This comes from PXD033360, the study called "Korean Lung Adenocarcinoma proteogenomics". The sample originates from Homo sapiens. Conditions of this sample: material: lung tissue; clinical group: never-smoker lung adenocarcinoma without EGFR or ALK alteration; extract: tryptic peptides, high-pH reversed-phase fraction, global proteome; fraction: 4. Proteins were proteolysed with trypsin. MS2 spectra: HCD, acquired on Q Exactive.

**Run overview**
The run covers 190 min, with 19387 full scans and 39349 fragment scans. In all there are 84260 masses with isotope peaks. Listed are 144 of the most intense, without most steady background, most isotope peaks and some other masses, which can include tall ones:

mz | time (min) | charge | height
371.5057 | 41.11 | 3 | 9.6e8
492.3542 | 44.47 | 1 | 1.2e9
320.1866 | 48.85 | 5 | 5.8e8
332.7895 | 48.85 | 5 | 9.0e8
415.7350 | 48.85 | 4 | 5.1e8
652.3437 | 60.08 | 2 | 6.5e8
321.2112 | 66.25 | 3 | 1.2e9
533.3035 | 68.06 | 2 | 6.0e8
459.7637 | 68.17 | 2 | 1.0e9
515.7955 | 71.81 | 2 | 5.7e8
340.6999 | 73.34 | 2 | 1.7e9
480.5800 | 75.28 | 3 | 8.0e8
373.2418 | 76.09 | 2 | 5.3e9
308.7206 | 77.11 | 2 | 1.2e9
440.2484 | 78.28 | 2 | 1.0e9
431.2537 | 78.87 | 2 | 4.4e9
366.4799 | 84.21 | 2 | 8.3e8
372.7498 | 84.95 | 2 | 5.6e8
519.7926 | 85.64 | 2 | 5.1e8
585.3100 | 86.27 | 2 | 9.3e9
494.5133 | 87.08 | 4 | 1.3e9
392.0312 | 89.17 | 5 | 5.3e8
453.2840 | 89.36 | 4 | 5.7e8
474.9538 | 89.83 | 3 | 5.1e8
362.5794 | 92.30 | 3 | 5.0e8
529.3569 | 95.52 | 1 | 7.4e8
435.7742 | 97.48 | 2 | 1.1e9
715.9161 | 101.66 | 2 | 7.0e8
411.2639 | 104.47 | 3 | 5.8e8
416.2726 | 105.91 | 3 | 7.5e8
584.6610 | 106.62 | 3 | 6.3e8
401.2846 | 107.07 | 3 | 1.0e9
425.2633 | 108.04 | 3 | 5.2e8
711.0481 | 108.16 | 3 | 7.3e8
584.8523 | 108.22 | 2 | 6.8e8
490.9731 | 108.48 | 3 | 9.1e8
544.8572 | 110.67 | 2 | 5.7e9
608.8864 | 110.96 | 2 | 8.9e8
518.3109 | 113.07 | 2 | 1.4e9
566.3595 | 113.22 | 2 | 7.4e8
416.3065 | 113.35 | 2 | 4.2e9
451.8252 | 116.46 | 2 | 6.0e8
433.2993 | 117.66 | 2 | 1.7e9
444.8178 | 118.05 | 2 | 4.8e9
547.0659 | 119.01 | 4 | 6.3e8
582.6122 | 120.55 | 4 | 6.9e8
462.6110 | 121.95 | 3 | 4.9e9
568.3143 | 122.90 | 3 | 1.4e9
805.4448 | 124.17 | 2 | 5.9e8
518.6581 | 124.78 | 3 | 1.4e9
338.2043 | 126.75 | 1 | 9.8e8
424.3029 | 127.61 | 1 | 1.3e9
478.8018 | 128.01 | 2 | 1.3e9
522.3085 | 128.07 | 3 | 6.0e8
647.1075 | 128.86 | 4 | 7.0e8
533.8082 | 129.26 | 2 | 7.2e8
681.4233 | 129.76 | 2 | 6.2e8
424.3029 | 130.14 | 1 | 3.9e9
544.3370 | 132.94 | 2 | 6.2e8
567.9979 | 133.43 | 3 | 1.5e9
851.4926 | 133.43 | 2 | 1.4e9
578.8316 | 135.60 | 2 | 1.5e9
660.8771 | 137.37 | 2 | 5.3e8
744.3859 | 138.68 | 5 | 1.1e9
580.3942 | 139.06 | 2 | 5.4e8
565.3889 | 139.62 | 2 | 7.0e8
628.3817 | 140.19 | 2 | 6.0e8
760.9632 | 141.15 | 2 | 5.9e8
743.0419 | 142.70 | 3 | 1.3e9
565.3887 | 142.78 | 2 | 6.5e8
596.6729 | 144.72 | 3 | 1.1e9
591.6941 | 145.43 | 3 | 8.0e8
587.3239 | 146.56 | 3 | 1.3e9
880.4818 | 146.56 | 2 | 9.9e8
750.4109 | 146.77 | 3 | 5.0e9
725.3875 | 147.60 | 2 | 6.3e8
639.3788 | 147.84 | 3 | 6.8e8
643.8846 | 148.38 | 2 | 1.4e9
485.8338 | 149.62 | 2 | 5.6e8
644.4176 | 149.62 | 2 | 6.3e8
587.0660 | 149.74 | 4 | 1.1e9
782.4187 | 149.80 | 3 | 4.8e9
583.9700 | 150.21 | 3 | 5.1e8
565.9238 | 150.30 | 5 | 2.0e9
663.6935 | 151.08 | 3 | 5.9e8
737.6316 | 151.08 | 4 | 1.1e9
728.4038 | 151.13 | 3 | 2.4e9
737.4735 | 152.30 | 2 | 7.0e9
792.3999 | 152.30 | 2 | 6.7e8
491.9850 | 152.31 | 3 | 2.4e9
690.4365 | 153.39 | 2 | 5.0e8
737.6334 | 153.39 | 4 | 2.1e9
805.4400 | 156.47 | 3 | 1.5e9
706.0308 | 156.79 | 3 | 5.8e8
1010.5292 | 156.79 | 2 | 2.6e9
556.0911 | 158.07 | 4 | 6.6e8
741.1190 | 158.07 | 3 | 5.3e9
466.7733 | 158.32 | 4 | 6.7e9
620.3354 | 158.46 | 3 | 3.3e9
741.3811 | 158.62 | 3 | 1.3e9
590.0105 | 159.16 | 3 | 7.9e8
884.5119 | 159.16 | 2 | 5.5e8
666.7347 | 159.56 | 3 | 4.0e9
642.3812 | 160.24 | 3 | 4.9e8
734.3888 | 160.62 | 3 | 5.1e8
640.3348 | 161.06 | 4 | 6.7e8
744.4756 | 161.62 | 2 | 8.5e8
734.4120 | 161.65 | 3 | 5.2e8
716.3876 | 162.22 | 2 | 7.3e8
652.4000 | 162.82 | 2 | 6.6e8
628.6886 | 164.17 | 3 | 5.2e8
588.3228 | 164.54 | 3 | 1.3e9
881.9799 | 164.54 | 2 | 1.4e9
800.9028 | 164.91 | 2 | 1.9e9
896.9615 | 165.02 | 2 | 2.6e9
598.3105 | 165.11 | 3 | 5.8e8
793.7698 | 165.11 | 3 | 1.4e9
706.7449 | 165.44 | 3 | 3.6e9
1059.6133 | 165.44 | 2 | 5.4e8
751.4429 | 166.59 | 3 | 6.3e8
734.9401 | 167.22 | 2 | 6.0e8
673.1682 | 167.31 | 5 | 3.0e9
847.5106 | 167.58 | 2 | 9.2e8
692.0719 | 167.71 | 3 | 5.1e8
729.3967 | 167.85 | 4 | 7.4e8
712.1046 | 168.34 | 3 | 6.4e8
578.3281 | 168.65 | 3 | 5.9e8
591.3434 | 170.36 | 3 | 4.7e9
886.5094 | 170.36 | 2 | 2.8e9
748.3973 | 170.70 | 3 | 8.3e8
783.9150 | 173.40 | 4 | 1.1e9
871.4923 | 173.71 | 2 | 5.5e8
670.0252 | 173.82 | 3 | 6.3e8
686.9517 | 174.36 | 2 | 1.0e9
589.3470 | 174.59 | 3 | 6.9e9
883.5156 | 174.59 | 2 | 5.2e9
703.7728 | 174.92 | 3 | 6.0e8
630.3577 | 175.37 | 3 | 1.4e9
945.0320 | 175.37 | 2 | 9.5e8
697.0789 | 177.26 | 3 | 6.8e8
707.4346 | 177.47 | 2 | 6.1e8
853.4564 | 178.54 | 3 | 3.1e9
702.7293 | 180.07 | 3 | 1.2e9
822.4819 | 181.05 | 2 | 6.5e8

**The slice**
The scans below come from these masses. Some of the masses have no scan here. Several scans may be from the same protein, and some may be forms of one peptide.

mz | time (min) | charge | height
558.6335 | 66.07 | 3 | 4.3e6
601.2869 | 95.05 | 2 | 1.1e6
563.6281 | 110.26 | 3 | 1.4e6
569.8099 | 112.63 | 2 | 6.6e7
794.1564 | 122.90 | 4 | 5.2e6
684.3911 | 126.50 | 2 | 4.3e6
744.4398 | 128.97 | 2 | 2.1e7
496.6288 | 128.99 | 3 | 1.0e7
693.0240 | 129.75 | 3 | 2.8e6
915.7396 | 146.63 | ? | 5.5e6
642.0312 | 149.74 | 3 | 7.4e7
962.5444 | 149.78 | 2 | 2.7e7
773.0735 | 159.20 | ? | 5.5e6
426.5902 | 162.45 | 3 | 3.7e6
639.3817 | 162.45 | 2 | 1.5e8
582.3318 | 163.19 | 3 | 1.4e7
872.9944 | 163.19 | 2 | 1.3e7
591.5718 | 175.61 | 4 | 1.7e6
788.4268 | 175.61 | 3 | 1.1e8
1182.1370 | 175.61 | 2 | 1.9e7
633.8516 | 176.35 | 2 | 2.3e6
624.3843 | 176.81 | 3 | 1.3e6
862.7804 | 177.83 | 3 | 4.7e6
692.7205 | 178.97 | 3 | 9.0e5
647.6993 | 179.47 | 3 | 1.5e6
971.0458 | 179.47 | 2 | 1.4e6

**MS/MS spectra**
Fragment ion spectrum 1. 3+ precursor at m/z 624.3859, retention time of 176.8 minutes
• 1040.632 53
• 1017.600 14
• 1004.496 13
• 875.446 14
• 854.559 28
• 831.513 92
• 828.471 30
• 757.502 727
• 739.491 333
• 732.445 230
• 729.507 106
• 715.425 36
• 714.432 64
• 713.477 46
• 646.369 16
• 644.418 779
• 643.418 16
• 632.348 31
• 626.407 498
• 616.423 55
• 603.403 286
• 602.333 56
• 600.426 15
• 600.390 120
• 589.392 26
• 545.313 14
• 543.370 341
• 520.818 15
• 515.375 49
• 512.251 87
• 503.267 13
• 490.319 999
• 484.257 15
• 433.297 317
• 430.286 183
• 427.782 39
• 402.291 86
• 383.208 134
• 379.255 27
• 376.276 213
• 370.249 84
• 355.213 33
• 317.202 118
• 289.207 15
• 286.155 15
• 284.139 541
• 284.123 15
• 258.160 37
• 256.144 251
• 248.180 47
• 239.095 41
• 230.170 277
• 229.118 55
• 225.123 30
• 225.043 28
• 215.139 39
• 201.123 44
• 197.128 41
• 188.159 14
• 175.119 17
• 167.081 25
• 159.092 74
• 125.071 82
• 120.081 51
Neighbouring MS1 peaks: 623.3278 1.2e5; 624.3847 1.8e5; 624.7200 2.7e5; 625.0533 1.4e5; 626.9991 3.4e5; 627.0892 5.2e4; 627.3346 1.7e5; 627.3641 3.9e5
Peak assignments: 376.276 y1+, 433.297 y2+, 490.319 y3+, 603.403 y4+, 732.445 y5+, 831.513 y6+, 1017.600 y7+, 317.202 b1+, 430.286 b2+, 543.370 b3+, 644.418 b4+, 757.502 b5+, 854.559 b6+, 1040.632 b7+, 714.432 y5-H2O+, 715.425 y5-NH3+, 626.407 b4-H2O+, 739.491 b5-H2O+, 289.207 a1+, 402.291 a2+, 515.375 a3+, 616.423 a4+, 729.507 a5+, 197.128 internal LT-H2O, 201.123 internal VE-CO, 215.139 internal LT, 229.118 internal VE, 256.144 internal PW-CO, 258.160 internal WV-CO, 284.139 internal PW, 286.155 internal WV, 383.208 internal PWV, 512.251 internal PWVE, 159.092 imm W, 230.170 tag ion
Shortlist:
  [TMT6plex]-SILTIPWVELGGK[TMT6plex] | firm
From: Oxysterol-binding protein-related protein 10 (OSBPL10, Q9BXB5)

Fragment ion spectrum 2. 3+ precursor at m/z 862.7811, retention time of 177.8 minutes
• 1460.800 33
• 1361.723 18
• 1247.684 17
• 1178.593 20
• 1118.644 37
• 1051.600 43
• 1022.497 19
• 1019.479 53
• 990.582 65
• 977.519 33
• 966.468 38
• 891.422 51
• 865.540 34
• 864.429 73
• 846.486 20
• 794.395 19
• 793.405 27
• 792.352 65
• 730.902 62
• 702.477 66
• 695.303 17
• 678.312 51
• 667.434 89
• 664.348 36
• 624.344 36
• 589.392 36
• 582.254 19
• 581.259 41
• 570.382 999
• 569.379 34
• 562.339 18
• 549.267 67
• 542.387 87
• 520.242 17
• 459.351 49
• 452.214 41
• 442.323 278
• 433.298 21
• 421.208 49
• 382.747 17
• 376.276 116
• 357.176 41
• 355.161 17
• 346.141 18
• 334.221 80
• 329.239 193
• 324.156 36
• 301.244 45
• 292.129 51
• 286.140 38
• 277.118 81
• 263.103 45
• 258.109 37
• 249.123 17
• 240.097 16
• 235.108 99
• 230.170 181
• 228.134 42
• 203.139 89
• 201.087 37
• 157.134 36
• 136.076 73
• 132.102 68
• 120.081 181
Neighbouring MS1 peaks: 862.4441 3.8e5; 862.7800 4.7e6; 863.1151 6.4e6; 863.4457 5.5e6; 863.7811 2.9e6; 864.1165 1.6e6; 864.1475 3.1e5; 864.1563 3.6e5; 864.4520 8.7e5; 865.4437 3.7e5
Peak assignments: 132.102 y1+, 203.139 y2+, 329.239 b1+, 442.323 b2+, 570.382 b3+, 667.434 b4+, 990.582 b7+, 1118.644 b8+, 1247.684 b9+, 1361.723 b10+, 1460.800 b11+, 301.244 a1+, 542.387 a3+, 201.087 internal EA, 228.134 internal VQ, 235.108 internal YA, 240.097 internal EQ-H2O, 249.123 internal FE-CO, 258.109 internal EQ, 263.103 internal DF, 277.118 internal FE, 286.140 internal GLD, 292.129 internal QY, 324.156 internal PPE, 355.161 internal PEQ, 357.176 internal AGLD, 421.208 internal PPPE, 452.214 internal PPEQ, 549.267 internal PPPEQ, 581.259 internal PPEQE, 678.312 internal PPPEQE, 695.303 internal PPEQEN, 120.081 imm F, 136.076 imm Y, 230.170 tag ion
Shortlist:
  [TMT6plex]-VLQPPPEQENVQYAGLDFEAI | firm
From: Acylamino-acid-releasing enzyme (APEH, P13798)

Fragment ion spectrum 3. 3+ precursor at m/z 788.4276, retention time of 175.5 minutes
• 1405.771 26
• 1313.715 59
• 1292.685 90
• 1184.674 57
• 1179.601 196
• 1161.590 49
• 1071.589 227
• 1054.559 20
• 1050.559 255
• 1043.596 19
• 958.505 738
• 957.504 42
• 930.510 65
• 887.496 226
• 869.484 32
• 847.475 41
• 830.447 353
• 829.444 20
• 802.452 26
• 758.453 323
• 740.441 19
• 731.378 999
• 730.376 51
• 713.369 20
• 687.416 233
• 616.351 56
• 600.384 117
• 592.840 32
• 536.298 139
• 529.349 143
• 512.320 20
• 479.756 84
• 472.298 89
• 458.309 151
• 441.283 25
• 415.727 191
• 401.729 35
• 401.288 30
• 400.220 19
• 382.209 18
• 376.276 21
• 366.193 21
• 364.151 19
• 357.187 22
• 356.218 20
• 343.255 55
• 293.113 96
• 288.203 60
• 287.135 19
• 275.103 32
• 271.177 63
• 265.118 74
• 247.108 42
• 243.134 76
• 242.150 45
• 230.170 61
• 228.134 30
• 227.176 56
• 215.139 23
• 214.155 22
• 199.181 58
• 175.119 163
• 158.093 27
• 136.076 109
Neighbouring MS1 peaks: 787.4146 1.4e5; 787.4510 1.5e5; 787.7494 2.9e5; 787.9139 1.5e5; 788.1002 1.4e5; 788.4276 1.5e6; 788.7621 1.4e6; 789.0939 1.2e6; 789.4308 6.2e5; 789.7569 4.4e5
Peak assignments: 175.119 y1+, 288.203 y2+, 401.288 y3+, 458.309 y4+, 529.349 y5+, 600.384 y6+, 687.416 y7+, 758.453 y8+, 887.496 y9+, 1050.559 y10+, 1179.601 y11+, 1292.685 y12+, 1405.771 y13+, 343.255 b1+, 472.298 b2+, 616.351 b4+, 731.378 b5+, 830.447 b6+, 958.505 b7+, 1071.589 b8+, 1184.674 b9+, 1313.715 b10+, 158.093 y1-NH3+, 271.177 y2-NH3+, 441.283 y4-NH3+, 512.320 y5-NH3+, 740.441 y8-H2O+, 869.484 y9-H2O+, 1161.590 y11-H2O+, 713.369 b5-H2O+, 1054.559 b8-NH3+, 802.452 a6+, 930.510 a7+, 1043.596 a8+, 199.181 internal LL-CO, 214.155 internal QL-CO, 215.139 internal LE-CO, 227.176 internal LL, 228.134 internal VQ, 242.150 internal QL, 243.134 internal LE, 265.118 internal EY-CO, 275.103 internal EY-H2O, 287.135 internal SAAG, 293.113 internal EY, 356.218 internal LLE, 364.151 internal YEA, 136.076 imm Y, 230.170 tag ion
Shortlist:
  [TMT6plex]-LEGSDVQLLEYEASAAGLIR | firm
From: Dipeptidyl peptidase 3 (DPP3, Q9NY33)

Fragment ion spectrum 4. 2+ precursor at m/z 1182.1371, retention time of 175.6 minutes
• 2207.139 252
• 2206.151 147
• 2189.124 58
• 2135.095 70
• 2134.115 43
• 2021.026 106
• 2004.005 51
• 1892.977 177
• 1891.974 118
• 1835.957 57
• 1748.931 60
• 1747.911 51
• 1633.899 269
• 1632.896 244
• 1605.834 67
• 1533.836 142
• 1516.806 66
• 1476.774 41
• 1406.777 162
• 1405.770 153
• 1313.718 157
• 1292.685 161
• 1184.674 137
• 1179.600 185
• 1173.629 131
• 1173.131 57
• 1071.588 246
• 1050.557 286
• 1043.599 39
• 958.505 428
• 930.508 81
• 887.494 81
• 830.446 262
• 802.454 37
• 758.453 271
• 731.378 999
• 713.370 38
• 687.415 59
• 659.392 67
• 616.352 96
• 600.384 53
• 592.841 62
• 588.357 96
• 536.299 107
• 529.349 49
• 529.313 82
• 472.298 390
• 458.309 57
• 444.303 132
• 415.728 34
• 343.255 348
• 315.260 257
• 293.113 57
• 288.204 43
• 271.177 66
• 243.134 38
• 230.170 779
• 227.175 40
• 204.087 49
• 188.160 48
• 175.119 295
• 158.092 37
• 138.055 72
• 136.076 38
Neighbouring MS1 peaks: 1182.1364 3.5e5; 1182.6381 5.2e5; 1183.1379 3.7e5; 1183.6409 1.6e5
The same neutral mass as scan 3, in a different charge state and at about the same time. Shared peaks include that scan's y6+, y7+, y8+, y9+, y10+, y11+, y12+ and y13+.
Peak assignments: 175.119 y1+, 288.204 y2+, 458.309 y4+, 529.349 y5+, 600.384 y6+, 687.415 y7+, 758.453 y8+, 887.494 y9+, 1050.557 y10+, 1179.600 y11+, 1292.685 y12+, 1405.770 y13+, 1533.836 y14+, 1632.896 y15+, 1747.911 y16+, 1891.974 y18+, 2021.026 y19+, 343.255 b1+, 472.298 b2+, 529.313 b3+, 616.352 b4+, 731.378 b5+, 830.446 b6+, 958.505 b7+, 1071.588 b8+, 1184.674 b9+, 1313.718 b10+, 1476.774 b11+, 1605.834 b12+, 158.092 y1-NH3+, 271.177 y2-NH3+, 1516.806 y14-NH3+, 2004.005 y19-NH3+, 713.370 b5-H2O+, 315.260 a1+, 444.303 a2+, 588.357 a4+, 802.454 a6+, 930.508 a7+, 1043.599 a8+, 1173.131 precursor-H2O++, 1173.629 precursor-NH3++, 227.175 internal LL, 243.134 internal LE, 293.113 internal EY, 136.076 imm Y, 230.170 tag ion, 1406.777 y13+ isotope, 1633.899 y15+ isotope, 1892.977 y18+ isotope
Shortlist:
  [TMT6plex]-LEGSDVQLLEYEASAAGLIR | firm
From: Dipeptidyl peptidase 3 (DPP3, Q9NY33)

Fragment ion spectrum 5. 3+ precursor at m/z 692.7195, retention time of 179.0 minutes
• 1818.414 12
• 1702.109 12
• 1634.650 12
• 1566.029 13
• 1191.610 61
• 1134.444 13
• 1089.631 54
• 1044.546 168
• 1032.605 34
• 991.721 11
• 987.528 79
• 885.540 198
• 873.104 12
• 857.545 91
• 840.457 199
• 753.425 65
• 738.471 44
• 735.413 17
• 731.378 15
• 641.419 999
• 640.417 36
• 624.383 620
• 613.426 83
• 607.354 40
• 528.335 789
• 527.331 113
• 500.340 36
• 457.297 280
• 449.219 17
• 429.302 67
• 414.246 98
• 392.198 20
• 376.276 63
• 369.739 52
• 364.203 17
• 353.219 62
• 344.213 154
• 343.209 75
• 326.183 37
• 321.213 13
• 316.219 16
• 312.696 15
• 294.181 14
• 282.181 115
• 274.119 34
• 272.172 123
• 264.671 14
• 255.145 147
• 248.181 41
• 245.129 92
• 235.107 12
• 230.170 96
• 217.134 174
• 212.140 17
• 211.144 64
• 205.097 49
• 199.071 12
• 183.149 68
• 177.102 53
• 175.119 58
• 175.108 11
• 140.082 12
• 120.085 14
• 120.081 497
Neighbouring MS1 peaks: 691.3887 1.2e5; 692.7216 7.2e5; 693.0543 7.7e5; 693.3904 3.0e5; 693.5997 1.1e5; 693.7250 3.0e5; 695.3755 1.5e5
Peak assignments: 175.119 y1+, 272.172 y2+, 343.209 y3+, 414.246 y4+, 527.331 y5+, 624.383 y6+, 312.696 y6++, 753.425 y7+, 840.457 y8+, 987.528 y9+, 1044.546 y10+, 1191.610 y11+, 344.213 b1+, 457.297 b2+, 528.335 b3+, 641.419 b4+, 738.471 b5+, 885.540 b6+, 1032.605 b7+, 1089.631 b8+, 255.145 y2-NH3+, 326.183 y3-NH3+, 607.354 y6-NH3+, 735.413 y7-H2O+, 316.219 a1+, 429.302 a2+, 500.340 a3+, 613.426 a4+, 857.545 a6+, 177.102 internal FG-CO, 183.149 internal LP-CO, 205.097 internal FG, 211.144 internal LP, 217.134 internal PF-CO, 235.107 internal FS, 245.129 internal PF, 282.181 internal ALP, 353.219 internal PLAA, 392.198 internal PFF, 449.219 internal PFFG, 120.081 imm F, 230.170 tag ion
Shortlist:
  [TMT6plex]-NLALPFFGFSEPLAAPR | firm
From: Ubiquitin-like modifier-activating enzyme 1 (UBA1, P22314)

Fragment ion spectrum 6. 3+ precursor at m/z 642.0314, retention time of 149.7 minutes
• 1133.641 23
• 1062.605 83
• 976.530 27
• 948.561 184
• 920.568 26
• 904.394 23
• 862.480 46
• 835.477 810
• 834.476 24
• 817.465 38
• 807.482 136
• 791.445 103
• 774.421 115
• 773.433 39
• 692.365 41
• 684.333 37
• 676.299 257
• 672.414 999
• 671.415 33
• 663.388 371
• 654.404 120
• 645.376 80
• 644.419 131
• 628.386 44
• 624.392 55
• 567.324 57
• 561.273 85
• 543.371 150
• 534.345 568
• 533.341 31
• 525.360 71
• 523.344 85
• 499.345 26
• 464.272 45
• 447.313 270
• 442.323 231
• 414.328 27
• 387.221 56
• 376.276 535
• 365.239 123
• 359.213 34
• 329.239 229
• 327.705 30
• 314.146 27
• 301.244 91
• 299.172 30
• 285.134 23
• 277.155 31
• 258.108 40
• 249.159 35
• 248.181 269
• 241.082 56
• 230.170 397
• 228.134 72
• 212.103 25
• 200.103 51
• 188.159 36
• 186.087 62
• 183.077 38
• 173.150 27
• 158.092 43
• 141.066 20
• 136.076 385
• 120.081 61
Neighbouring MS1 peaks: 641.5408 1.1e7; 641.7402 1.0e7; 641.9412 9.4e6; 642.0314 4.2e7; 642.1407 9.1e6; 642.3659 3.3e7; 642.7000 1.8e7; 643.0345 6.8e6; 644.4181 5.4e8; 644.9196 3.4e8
Peak assignments: 376.276 y1+, 447.313 y2+, 534.345 y3+, 663.388 y4+, 791.445 y5+, 862.480 y6+, 976.530 y7+, 329.239 b1+, 442.323 b2+, 543.371 b3+, 672.414 b4+, 835.477 b5+, 948.561 b6+, 1062.605 b7+, 1133.641 b8+, 645.376 y4-H2O+, 773.433 y5-H2O+, 774.421 y5-NH3+, 387.221 y5-H2O++, 525.360 b3-H2O+, 654.404 b4-H2O+, 817.465 b5-H2O+, 301.244 a1+, 414.328 a2+, 644.419 a4+, 807.482 a5+, 920.568 a6+, 158.092 internal NA-CO, 186.087 internal NA, 200.103 internal AQ, 228.134 internal LN, 249.159 internal YL-CO, 258.108 internal QE, 277.155 internal YL, 299.172 internal LNA, 314.146 internal NAQ, 136.076 imm Y, 230.170 tag ion
Shortlist:
  [TMT6plex]-VITEYLNAQESAK[TMT6plex] | firm
From: Staphylococcal nuclease domain-containing protein 1 (SND1, Q7KZF4)

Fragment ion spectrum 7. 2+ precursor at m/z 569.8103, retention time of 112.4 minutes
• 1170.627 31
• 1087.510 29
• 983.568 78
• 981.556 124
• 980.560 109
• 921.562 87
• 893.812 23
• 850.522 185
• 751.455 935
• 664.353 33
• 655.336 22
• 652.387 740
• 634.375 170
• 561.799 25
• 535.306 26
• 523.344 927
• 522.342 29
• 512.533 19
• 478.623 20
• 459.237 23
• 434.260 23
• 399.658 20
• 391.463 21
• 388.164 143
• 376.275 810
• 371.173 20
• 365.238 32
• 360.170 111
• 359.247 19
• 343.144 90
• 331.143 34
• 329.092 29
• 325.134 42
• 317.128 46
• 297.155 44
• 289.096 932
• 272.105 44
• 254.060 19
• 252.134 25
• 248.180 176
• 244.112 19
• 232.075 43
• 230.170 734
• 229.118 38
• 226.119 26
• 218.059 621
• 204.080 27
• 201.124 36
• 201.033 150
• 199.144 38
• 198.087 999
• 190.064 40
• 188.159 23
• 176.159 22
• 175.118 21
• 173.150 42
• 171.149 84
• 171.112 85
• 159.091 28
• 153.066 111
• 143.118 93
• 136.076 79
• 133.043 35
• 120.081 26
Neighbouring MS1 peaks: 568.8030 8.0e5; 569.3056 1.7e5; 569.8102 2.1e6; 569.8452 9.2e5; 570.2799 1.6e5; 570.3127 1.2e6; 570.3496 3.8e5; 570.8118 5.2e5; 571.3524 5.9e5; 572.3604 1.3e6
Peak assignments: 376.275 y1+, 523.344 y2+, 652.387 y3+, 751.455 y4+, 850.522 y5+, 921.562 y6+, 218.059 b2+, 289.096 b3+, 388.164 b4+, 359.247 y1-NH3+, 634.375 y3-H2O+, 190.064 a2+, 360.170 a4+, 143.118 internal AV-CO, 171.112 internal AV, 171.149 internal VV-CO, 199.144 internal VV, 201.124 internal VE-CO, 204.080 internal C[Carbamidomethyl]A-CO, 229.118 internal VE, 232.075 internal C[Carbamidomethyl]A, 331.143 internal C[Carbamidomethyl]AV, 120.081 imm F, 133.043 imm C(cam), 230.170 tag ion
Shortlist:
  GC[Carbamidomethyl]AVVEFK[TMT6plex] | firm
From: Heterogeneous nuclear ribonucleoprotein M (HNRNPM, P52272)

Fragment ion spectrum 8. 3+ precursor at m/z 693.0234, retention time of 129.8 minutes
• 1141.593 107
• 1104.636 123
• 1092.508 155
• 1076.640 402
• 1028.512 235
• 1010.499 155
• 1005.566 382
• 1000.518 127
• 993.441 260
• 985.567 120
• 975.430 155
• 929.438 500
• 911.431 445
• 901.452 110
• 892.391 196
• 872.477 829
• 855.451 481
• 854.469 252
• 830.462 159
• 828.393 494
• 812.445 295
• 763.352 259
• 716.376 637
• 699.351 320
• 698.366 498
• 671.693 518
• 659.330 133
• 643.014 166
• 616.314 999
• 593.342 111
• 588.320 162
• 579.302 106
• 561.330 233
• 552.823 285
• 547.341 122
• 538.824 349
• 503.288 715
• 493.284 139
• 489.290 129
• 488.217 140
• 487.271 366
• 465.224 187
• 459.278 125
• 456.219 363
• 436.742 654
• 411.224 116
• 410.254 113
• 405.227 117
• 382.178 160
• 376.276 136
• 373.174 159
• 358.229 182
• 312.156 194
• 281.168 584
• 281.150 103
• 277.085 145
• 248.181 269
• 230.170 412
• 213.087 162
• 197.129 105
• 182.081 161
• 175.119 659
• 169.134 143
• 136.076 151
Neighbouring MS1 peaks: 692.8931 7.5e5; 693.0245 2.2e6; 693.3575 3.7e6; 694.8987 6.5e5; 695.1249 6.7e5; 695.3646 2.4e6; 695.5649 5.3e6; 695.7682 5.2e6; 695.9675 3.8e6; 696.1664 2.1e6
Peak assignments: 175.119 y1+, 561.330 y4+, 281.168 y4++, 872.477 y7+, 436.742 y7++, 985.567 y8+, 493.284 y8++, 593.342 y10++, 358.229 b2+, 487.271 b3+, 616.314 b4+, 763.352 b5+, 892.391 b6+, 993.441 b7+, 1092.508 b8+, 659.330 y5-NH3+, 854.469 y7-H2O+, 855.451 y7-NH3+, 699.351 b5-CH4SO+, 828.393 b6-CH4SO+, 929.438 b7-CH4SO+, 975.430 b7-H2O+, 1028.512 b8-CH4SO+, 1141.593 b9-CH4SO+, 459.278 a3+, 588.320 a4+, 671.693 precursor-CH4SO+++, 312.156 internal PVD, 411.224 internal PVDV, 698.366 internal PVDVMR, 230.170 tag ion
Shortlist:
  [TMT6plex]-GAEEM[Oxidation]ETVIPVDVMRR | firm
From: Parkinson disease protein 7 (PARK7, Q99497)

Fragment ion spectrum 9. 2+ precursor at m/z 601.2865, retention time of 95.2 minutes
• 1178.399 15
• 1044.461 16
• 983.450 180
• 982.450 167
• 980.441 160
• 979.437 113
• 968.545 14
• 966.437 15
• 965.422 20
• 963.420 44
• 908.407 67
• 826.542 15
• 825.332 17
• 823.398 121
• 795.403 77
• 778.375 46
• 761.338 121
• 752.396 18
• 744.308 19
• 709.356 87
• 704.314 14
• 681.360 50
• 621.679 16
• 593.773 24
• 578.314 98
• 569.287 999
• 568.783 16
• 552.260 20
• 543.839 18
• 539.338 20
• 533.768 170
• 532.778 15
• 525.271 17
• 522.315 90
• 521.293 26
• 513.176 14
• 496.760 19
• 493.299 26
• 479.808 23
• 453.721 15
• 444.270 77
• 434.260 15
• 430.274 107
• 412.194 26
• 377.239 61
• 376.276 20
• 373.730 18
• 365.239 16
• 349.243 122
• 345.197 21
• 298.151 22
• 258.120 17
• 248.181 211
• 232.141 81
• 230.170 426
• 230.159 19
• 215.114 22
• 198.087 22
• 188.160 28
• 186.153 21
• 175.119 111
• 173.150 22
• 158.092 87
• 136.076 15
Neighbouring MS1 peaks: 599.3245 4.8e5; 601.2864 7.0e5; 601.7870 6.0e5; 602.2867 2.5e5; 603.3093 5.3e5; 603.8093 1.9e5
Peak assignments: 175.119 y1+, 232.141 y2+, 825.332 y8+, 377.239 b1+, 434.260 b2+, 521.293 b3+, 578.314 b4+, 709.356 b5+, 823.398 b6+, 158.092 y1-NH3+, 215.114 y2-NH3+, 704.314 y7-CH4SO+, 761.338 y8-CH4SO+, 349.243 a1+, 493.299 a3+, 681.360 a5+, 795.403 a6+, 569.287 precursor-CH4SO++, 230.170 tag ion
Shortlist:
  [TMT6plex]-FGSGMNM[Oxidation]GR | firm
From: Heterogeneous nuclear ribonucleoprotein M (HNRNPM, P52272)

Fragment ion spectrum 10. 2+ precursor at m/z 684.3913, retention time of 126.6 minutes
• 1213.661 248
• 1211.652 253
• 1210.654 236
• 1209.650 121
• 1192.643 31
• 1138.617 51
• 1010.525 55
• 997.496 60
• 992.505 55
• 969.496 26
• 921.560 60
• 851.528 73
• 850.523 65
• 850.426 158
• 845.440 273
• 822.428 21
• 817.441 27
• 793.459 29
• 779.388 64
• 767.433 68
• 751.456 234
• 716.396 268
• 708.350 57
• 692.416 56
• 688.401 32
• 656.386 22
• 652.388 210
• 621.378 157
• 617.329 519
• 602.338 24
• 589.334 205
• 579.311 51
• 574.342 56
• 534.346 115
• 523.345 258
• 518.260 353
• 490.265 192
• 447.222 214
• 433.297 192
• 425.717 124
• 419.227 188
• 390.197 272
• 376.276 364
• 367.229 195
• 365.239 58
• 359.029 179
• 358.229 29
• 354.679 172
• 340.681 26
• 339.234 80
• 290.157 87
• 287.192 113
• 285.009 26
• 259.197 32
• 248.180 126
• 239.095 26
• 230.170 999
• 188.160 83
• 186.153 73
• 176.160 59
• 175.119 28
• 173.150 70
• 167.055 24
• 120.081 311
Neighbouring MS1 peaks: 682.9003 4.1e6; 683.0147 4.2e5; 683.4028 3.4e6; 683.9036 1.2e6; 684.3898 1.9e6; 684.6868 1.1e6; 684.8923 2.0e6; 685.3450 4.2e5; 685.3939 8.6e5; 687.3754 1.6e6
Relative to scan 7, this peptide measures about 229.16 Da heavier. Recurring here: that scan's y1+, y2+, y3+, y4+, y5+ and y6+. Moved by the same mass: scan 7's b2+ to 447.222, b3+ to 518.260, b4+ to 617.329.
Peak assignments: 376.276 y1+, 523.345 y2+, 652.388 y3+, 751.456 y4+, 850.523 y5+, 921.560 y6+, 287.192 b1+, 447.222 b2+, 518.260 b3+, 617.329 b4+, 716.396 b5+, 845.440 b6+, 992.505 b7+, 367.229 y4-H2O++, 259.197 a1+, 419.227 a2+, 490.265 a3+, 589.334 a4+, 688.401 a5+, 817.441 a6+, 120.081 imm F, 230.170 tag ion
Shortlist:
  [TMT6plex]-GC[Carbamidomethyl]AVVEFK[TMT6plex] | firm
From: Heterogeneous nuclear ribonucleoprotein M (HNRNPM, P52272)

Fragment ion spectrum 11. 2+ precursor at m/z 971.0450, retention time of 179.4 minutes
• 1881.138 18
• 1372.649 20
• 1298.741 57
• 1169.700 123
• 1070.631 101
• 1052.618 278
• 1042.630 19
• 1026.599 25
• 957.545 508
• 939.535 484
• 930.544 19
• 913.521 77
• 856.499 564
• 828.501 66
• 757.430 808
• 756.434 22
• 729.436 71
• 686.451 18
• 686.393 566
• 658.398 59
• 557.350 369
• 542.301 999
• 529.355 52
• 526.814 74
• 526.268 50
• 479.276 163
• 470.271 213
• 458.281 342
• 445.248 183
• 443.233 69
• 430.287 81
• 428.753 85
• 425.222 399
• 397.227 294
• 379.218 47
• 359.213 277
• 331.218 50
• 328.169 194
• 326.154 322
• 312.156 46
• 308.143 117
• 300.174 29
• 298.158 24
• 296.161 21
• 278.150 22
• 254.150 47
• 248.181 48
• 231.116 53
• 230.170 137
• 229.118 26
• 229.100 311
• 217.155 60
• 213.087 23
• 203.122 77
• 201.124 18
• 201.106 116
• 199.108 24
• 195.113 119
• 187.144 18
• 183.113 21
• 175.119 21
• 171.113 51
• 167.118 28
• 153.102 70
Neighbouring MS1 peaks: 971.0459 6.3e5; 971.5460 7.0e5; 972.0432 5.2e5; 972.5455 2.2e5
Peak assignments: 217.155 y2+, 445.248 y4+, 542.301 y5+, 359.213 b1+, 458.281 b2+, 557.350 b3+, 686.393 b4+, 757.430 b5+, 856.499 b6+, 957.545 b7+, 1070.631 b8+, 1169.700 b9+, 1298.741 b10+, 939.535 b7-H2O+, 1052.618 b8-H2O+, 331.218 a1+, 430.287 a2+, 529.355 a3+, 658.398 a4+, 729.436 a5+, 828.501 a6+, 1042.630 a8+, 167.118 internal PP-CO, 171.113 internal AV, 183.113 internal VT-H2O, 195.113 internal PP, 199.108 internal TP, 201.106 internal PM-CO, 201.124 internal VT, 203.122 internal MV-CO, 229.100 internal PM, 229.118 internal VE, 231.116 internal MV, 278.150 internal TPP-H2O, 296.161 internal TPP, 326.154 internal PPM, 328.169 internal PMV, 425.222 internal PPMV, 230.170 tag ion
Shortlist:
  [TMT6plex]-EVVEAVTIVETPPMVV | firm
From: Large ribosomal subunit protein uL3 (RPL3, P39023)

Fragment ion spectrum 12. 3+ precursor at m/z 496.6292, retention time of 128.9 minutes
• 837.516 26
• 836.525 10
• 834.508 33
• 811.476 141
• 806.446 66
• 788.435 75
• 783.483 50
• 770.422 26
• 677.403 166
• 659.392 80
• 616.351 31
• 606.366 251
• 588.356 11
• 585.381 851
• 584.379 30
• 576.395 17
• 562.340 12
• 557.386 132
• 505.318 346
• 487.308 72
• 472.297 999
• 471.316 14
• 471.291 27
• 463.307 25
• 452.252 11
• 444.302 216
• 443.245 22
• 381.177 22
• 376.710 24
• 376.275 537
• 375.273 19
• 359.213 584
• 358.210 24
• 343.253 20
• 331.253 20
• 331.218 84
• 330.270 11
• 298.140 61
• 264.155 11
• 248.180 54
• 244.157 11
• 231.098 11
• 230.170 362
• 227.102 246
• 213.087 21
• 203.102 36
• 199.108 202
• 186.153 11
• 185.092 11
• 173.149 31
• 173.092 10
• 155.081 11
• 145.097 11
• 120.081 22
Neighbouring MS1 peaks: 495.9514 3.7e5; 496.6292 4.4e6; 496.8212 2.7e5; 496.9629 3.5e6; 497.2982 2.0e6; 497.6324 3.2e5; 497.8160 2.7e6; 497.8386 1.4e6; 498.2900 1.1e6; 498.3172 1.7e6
Peak assignments: 376.275 y1+, 505.318 y2+, 606.366 y3+, 677.403 y4+, 806.446 y5+, 452.252 y6++, 359.213 b1+, 472.297 b2+, 585.381 b3+, 811.476 b5+, 487.308 y2-H2O+, 244.157 y2-H2O++, 588.356 y3-H2O+, 659.392 y4-H2O+, 788.435 y5-H2O+, 443.245 y6-H2O++, 331.218 a1+, 444.302 a2+, 557.386 a3+, 783.483 a5+, 145.097 internal AT-CO, 155.081 internal AT-H2O, 173.092 internal AT, 199.108 internal PE-CO, 203.102 internal TE-CO, 213.087 internal TE-H2O, 227.102 internal PE, 231.098 internal TE, 298.140 internal PEA, 230.170 tag ion
Shortlist:
  [TMT6plex]-ELIPEATEK[TMT6plex] | firm
From: Liver carboxylesterase 1 (CES1, P23141)

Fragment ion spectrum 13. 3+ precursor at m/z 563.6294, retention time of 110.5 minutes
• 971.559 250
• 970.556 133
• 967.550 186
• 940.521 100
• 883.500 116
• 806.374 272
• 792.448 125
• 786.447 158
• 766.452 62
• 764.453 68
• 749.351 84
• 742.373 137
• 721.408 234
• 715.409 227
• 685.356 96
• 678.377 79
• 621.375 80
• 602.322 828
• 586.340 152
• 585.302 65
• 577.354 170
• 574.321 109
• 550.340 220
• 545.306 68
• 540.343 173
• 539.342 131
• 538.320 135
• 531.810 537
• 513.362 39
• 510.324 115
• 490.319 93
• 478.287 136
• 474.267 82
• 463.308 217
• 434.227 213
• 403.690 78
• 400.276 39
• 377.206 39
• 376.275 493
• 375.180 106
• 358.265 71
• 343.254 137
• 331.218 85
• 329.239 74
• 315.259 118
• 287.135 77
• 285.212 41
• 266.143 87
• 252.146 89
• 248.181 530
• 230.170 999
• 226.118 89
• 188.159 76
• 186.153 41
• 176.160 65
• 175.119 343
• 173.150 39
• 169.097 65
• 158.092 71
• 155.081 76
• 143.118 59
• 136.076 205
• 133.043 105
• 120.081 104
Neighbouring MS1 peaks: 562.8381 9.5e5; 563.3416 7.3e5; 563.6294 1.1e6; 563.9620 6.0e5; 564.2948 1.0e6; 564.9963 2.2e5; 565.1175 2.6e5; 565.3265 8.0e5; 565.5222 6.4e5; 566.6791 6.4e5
Peak assignments: 175.119 y1+, 474.267 y4+, 545.306 y5+, 715.409 y7+, 786.447 y8+, 883.500 y9+, 940.521 y10+, 377.206 b1+, 434.227 b2+, 602.322 b4+, 749.351 b5+, 806.374 b6+, 158.092 y1-NH3+, 287.135 y2-NH3+, 585.302 y6-NH3+, 538.320 b4-CH4SO+, 685.356 b5-CH4SO+, 742.373 b6-CH4SO+, 574.321 a4+, 226.118 internal GPA, 230.170 tag ion
Shortlist:
  [TMT6plex]-M[Oxidation]GPAM[Oxidation]GPALGAGIER | firm
From: Heterogeneous nuclear ribonucleoprotein M (HNRNPM, P52272)

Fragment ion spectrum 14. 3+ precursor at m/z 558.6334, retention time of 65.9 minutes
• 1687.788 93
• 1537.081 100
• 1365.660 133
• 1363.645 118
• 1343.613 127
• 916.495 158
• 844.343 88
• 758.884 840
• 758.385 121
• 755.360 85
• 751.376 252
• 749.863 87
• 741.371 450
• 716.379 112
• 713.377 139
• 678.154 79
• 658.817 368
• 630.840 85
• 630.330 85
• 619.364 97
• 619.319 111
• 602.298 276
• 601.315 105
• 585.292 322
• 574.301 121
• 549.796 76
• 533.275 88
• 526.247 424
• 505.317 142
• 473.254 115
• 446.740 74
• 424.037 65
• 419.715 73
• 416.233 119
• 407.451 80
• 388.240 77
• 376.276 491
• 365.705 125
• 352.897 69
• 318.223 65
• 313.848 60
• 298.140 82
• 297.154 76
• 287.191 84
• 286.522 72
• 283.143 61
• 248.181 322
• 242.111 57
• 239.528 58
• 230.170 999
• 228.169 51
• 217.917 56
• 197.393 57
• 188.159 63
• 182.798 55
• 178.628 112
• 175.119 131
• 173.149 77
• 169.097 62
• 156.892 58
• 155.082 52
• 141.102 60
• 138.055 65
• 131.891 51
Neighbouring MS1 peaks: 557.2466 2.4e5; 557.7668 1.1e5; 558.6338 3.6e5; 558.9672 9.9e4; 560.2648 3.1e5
Peak assignments: 376.276 y1+, 505.317 y2+, 619.364 y3+, 916.495 y6+, 601.315 y8++, 287.191 b1+, 416.233 b2+, 473.254 b3+, 602.298 b4+, 585.292 b9++, 365.705 y4-H2O++, 741.371 b5-NH3+, 419.715 b6-NH3++, 388.240 a2+, 574.301 a4+, 298.140 internal PAQ[Deamidated], 230.170 tag ion
Shortlist:
  [TMT6plex]-GEGERPAQ[Deamidated]NEK[TMT6plex] | fair
  [TMT6plex]-GEGERPAQN[Deamidated]EK[TMT6plex] | speculative
The peaks do not settle the modification site.
From: Heterogeneous nuclear ribonucleoprotein M (HNRNPM, P52272)

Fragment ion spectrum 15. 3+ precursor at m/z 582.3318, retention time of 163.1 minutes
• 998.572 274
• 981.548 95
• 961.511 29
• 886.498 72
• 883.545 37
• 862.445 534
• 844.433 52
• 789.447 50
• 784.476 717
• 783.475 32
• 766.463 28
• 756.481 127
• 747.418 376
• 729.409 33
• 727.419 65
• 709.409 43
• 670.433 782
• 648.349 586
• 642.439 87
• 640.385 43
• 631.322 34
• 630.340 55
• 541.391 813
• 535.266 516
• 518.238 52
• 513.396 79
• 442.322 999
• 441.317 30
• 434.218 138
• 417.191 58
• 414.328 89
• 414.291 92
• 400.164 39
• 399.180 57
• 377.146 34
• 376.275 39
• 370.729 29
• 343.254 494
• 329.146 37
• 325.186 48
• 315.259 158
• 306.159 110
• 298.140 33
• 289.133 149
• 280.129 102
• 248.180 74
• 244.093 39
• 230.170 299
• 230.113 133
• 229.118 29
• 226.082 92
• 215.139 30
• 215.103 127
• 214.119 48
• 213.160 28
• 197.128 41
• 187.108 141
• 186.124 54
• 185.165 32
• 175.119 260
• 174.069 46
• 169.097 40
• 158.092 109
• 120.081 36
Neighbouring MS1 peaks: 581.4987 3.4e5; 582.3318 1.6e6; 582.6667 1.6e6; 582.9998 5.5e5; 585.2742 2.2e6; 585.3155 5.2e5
Peak assignments: 175.119 y1+, 306.159 y2+, 434.218 y3+, 535.266 y4+, 648.349 y5+, 747.418 y6+, 862.445 y7+, 961.511 y8+, 343.254 b1+, 442.322 b2+, 541.391 b3+, 670.433 b4+, 784.476 b5+, 883.545 b6+, 998.572 b7+, 158.092 y1-NH3+, 289.133 y2-NH3+, 417.191 y3-NH3+, 518.238 y4-NH3+, 630.340 y5-H2O+, 631.322 y5-NH3+, 729.409 y6-H2O+, 844.433 y7-H2O+, 766.463 b5-H2O+, 981.548 b7-NH3+, 315.259 a1+, 414.328 a2+, 513.396 a3+, 642.439 a4+, 756.481 a5+, 185.165 internal VL-CO, 186.124 internal NV-CO, 187.108 internal VD-CO, 197.128 internal LT-H2O, 213.160 internal VL, 214.119 internal NV, 215.103 internal VD, 215.139 internal LT, 226.082 internal EN-H2O, 229.118 internal VE, 230.113 internal TQ, 244.093 internal EN, 329.146 internal NVD, 230.170 tag ion
Shortlist:
  [TMT6plex]-LVVENVDVLTQMR | firm
From: Nck-associated protein 1 (NCKAP1, Q9Y2A7)

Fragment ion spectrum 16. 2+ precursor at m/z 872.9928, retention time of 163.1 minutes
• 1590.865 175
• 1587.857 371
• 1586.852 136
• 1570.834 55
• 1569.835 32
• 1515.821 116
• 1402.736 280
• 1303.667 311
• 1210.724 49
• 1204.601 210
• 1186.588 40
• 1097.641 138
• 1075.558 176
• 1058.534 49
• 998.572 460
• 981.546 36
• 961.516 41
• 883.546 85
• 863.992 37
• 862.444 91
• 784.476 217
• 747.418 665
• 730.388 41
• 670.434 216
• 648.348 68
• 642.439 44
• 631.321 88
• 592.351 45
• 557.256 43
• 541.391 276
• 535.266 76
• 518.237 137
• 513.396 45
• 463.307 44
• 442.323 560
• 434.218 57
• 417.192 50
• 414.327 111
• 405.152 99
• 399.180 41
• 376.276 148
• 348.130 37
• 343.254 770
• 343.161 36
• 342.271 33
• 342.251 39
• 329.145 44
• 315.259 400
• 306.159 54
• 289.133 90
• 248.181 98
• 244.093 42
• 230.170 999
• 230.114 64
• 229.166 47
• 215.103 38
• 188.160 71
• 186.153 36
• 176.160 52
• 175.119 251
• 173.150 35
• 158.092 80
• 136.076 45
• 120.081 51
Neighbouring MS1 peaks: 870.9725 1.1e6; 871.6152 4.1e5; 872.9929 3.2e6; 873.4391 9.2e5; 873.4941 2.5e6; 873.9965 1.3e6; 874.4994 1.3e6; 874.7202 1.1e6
The same neutral mass as scan 15, at another charge and at about the same time. Shared peaks include scan 15's y1+, y2+, y3+, y4+, y5+, y6+, y7+ and y8+.
Peak assignments: 175.119 y1+, 306.159 y2+, 434.218 y3+, 535.266 y4+, 648.348 y5+, 747.418 y6+, 862.444 y7+, 961.516 y8+, 1075.558 y9+, 1204.601 y10+, 1303.667 y11+, 1402.736 y12+, 343.254 b1+, 442.323 b2+, 541.391 b3+, 670.434 b4+, 784.476 b5+, 883.546 b6+, 998.572 b7+, 1097.641 b8+, 1210.724 b9+, 158.092 y1-NH3+, 289.133 y2-NH3+, 417.192 y3-NH3+, 518.237 y4-NH3+, 631.321 y5-NH3+, 730.388 y6-NH3+, 1058.534 y9-NH3+, 1186.588 y10-H2O+, 981.546 b7-NH3+, 315.259 a1+, 414.327 a2+, 513.396 a3+, 642.439 a4+, 863.992 precursor-H2O++, 215.103 internal VD, 230.114 internal TQ, 244.093 internal EN, 329.145 internal NVD, 343.161 internal VEN, 230.170 tag ion
Shortlist:
  [TMT6plex]-LVVENVDVLTQMR | firm
From: Nck-associated protein 1 (NCKAP1, Q9Y2A7)

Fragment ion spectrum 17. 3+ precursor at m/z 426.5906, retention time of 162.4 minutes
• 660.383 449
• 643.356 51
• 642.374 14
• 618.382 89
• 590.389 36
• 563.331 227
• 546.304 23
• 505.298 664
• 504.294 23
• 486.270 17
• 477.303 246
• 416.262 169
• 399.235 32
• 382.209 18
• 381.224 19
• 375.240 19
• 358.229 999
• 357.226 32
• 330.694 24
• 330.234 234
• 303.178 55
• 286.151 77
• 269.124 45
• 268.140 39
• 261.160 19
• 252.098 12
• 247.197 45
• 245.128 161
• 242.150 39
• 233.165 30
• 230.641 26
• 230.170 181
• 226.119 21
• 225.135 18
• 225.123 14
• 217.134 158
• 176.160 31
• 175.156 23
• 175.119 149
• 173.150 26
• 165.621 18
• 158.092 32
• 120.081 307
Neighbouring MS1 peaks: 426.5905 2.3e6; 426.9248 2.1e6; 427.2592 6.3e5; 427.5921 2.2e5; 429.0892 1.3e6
Peak assignments: 175.119 y1+, 303.178 y2+, 416.262 y3+, 563.331 y4+, 660.383 y5+, 330.694 y5++, 358.229 b1+, 505.298 b2+, 618.382 b3+, 158.092 y1-NH3+, 286.151 y2-NH3+, 399.235 y3-NH3+, 546.304 y4-NH3+, 643.356 y5-NH3+, 330.234 a1+, 477.303 a2+, 590.389 a3+, 217.134 internal PF-CO, 233.165 internal FL-CO, 242.150 internal LQ, 245.128 internal PF, 261.160 internal FL, 486.270 internal PFLQ, 120.081 imm F, 230.170 tag ion
Shortlist:
  [TMT6plex]-QFLPFLQR | firm
From: Staphylococcal nuclease domain-containing protein 1 (SND1, Q7KZF4)

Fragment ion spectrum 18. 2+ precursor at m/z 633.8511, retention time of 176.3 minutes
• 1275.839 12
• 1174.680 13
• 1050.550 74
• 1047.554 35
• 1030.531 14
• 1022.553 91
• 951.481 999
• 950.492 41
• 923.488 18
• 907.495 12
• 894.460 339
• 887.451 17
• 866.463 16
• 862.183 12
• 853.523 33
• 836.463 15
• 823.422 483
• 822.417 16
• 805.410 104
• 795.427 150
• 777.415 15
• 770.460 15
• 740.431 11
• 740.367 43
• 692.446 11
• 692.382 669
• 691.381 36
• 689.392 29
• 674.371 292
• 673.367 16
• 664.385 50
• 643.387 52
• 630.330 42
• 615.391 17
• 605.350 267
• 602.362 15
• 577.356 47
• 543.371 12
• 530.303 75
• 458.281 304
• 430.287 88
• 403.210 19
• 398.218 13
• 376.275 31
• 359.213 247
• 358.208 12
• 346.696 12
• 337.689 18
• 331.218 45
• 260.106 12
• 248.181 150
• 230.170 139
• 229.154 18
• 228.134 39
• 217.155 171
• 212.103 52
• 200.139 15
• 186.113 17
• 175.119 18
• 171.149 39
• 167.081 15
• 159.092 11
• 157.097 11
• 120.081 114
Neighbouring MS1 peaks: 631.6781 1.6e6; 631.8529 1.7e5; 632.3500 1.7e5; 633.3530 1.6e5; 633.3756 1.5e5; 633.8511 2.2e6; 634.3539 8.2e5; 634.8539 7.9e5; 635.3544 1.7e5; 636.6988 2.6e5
Peak assignments: 217.155 y2+, 359.213 b1+, 458.281 b2+, 605.350 b3+, 692.382 b4+, 823.422 b5+, 894.460 b6+, 951.481 b7+, 1050.550 b8+, 674.371 b4-H2O+, 805.410 b5-H2O+, 331.218 a1+, 430.287 a2+, 577.356 a3+, 664.385 a4+, 795.427 a5+, 866.463 a6+, 923.488 a7+, 1022.553 a8+, 157.097 internal GV, 228.134 internal AGV, 260.106 internal MAG, 120.081 imm F, 230.170 tag ion
Shortlist:
  [TMT6plex]-EVFSMAGVVV | firm
From: Heterogeneous nuclear ribonucleoprotein M (HNRNPM, P52272)

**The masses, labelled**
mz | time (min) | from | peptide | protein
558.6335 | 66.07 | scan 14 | [TMT6plex]-GEGERPAQ[Deamidated]NEK[TMT6plex] (site uncertain) | HNRNPM
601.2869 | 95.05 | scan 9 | [TMT6plex]-FGSGMNM[Oxidation]GR | HNRNPM
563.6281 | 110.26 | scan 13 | [TMT6plex]-M[Oxidation]GPAM[Oxidation]GPALGAGIER | HNRNPM
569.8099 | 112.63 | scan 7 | GC[Carbamidomethyl]AVVEFK[TMT6plex] | HNRNPM
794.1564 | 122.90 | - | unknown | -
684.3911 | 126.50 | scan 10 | [TMT6plex]-GC[Carbamidomethyl]AVVEFK[TMT6plex] | HNRNPM
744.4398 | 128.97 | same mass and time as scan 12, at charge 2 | [TMT6plex]-ELIPEATEK[TMT6plex] | CES1
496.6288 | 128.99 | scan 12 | [TMT6plex]-ELIPEATEK[TMT6plex] | CES1
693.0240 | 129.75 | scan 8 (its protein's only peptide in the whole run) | [TMT6plex]-GAEEM[Oxidation]ETVIPVDVMRR | PARK7 (rests on one peptide)
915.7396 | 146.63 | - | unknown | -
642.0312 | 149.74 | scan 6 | [TMT6plex]-VITEYLNAQESAK[TMT6plex] | SND1
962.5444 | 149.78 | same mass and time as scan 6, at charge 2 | [TMT6plex]-VITEYLNAQESAK[TMT6plex] | SND1
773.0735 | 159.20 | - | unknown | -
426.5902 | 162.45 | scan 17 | [TMT6plex]-QFLPFLQR | SND1
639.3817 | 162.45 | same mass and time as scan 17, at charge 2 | [TMT6plex]-QFLPFLQR | SND1
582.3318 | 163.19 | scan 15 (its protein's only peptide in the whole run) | [TMT6plex]-LVVENVDVLTQMR | NCKAP1 (rests on one peptide)
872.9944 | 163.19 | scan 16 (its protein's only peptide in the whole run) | [TMT6plex]-LVVENVDVLTQMR | NCKAP1 (rests on one peptide)
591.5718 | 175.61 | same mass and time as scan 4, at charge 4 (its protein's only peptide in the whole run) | [TMT6plex]-LEGSDVQLLEYEASAAGLIR | DPP3 (rests on one peptide)
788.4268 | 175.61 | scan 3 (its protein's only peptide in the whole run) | [TMT6plex]-LEGSDVQLLEYEASAAGLIR | DPP3 (rests on one peptide)
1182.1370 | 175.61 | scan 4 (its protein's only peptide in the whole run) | [TMT6plex]-LEGSDVQLLEYEASAAGLIR | DPP3 (rests on one peptide)
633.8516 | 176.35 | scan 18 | [TMT6plex]-EVFSMAGVVV | HNRNPM
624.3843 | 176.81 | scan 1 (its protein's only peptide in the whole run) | [TMT6plex]-SILTIPWVELGGK[TMT6plex] | OSBPL10 (rests on one peptide)
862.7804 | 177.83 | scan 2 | [TMT6plex]-VLQPPPEQENVQYAGLDFEAI | APEH
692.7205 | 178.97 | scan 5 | [TMT6plex]-NLALPFFGFSEPLAAPR | UBA1
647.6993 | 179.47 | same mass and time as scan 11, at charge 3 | [TMT6plex]-EVVEAVTIVETPPMVV | RPL3
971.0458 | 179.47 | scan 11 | [TMT6plex]-EVVEAVTIVETPPMVV | RPL3

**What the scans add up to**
- Scans 6 and 17: 2 peptides of Staphylococcal nuclease domain-containing protein 1 (SND1, Q7KZF4). These scans cover residues 516-523 and 874-886 of its 910 residues.
- Scans 7, 9, 10, 13, 14 and 18: 5 peptides of Heterogeneous nuclear ribonucleoprotein M (HNRNPM, P52272). These scans cover residues 38-48, 113-120, 222-231, 363-371 and 592-606 of its 730 residues.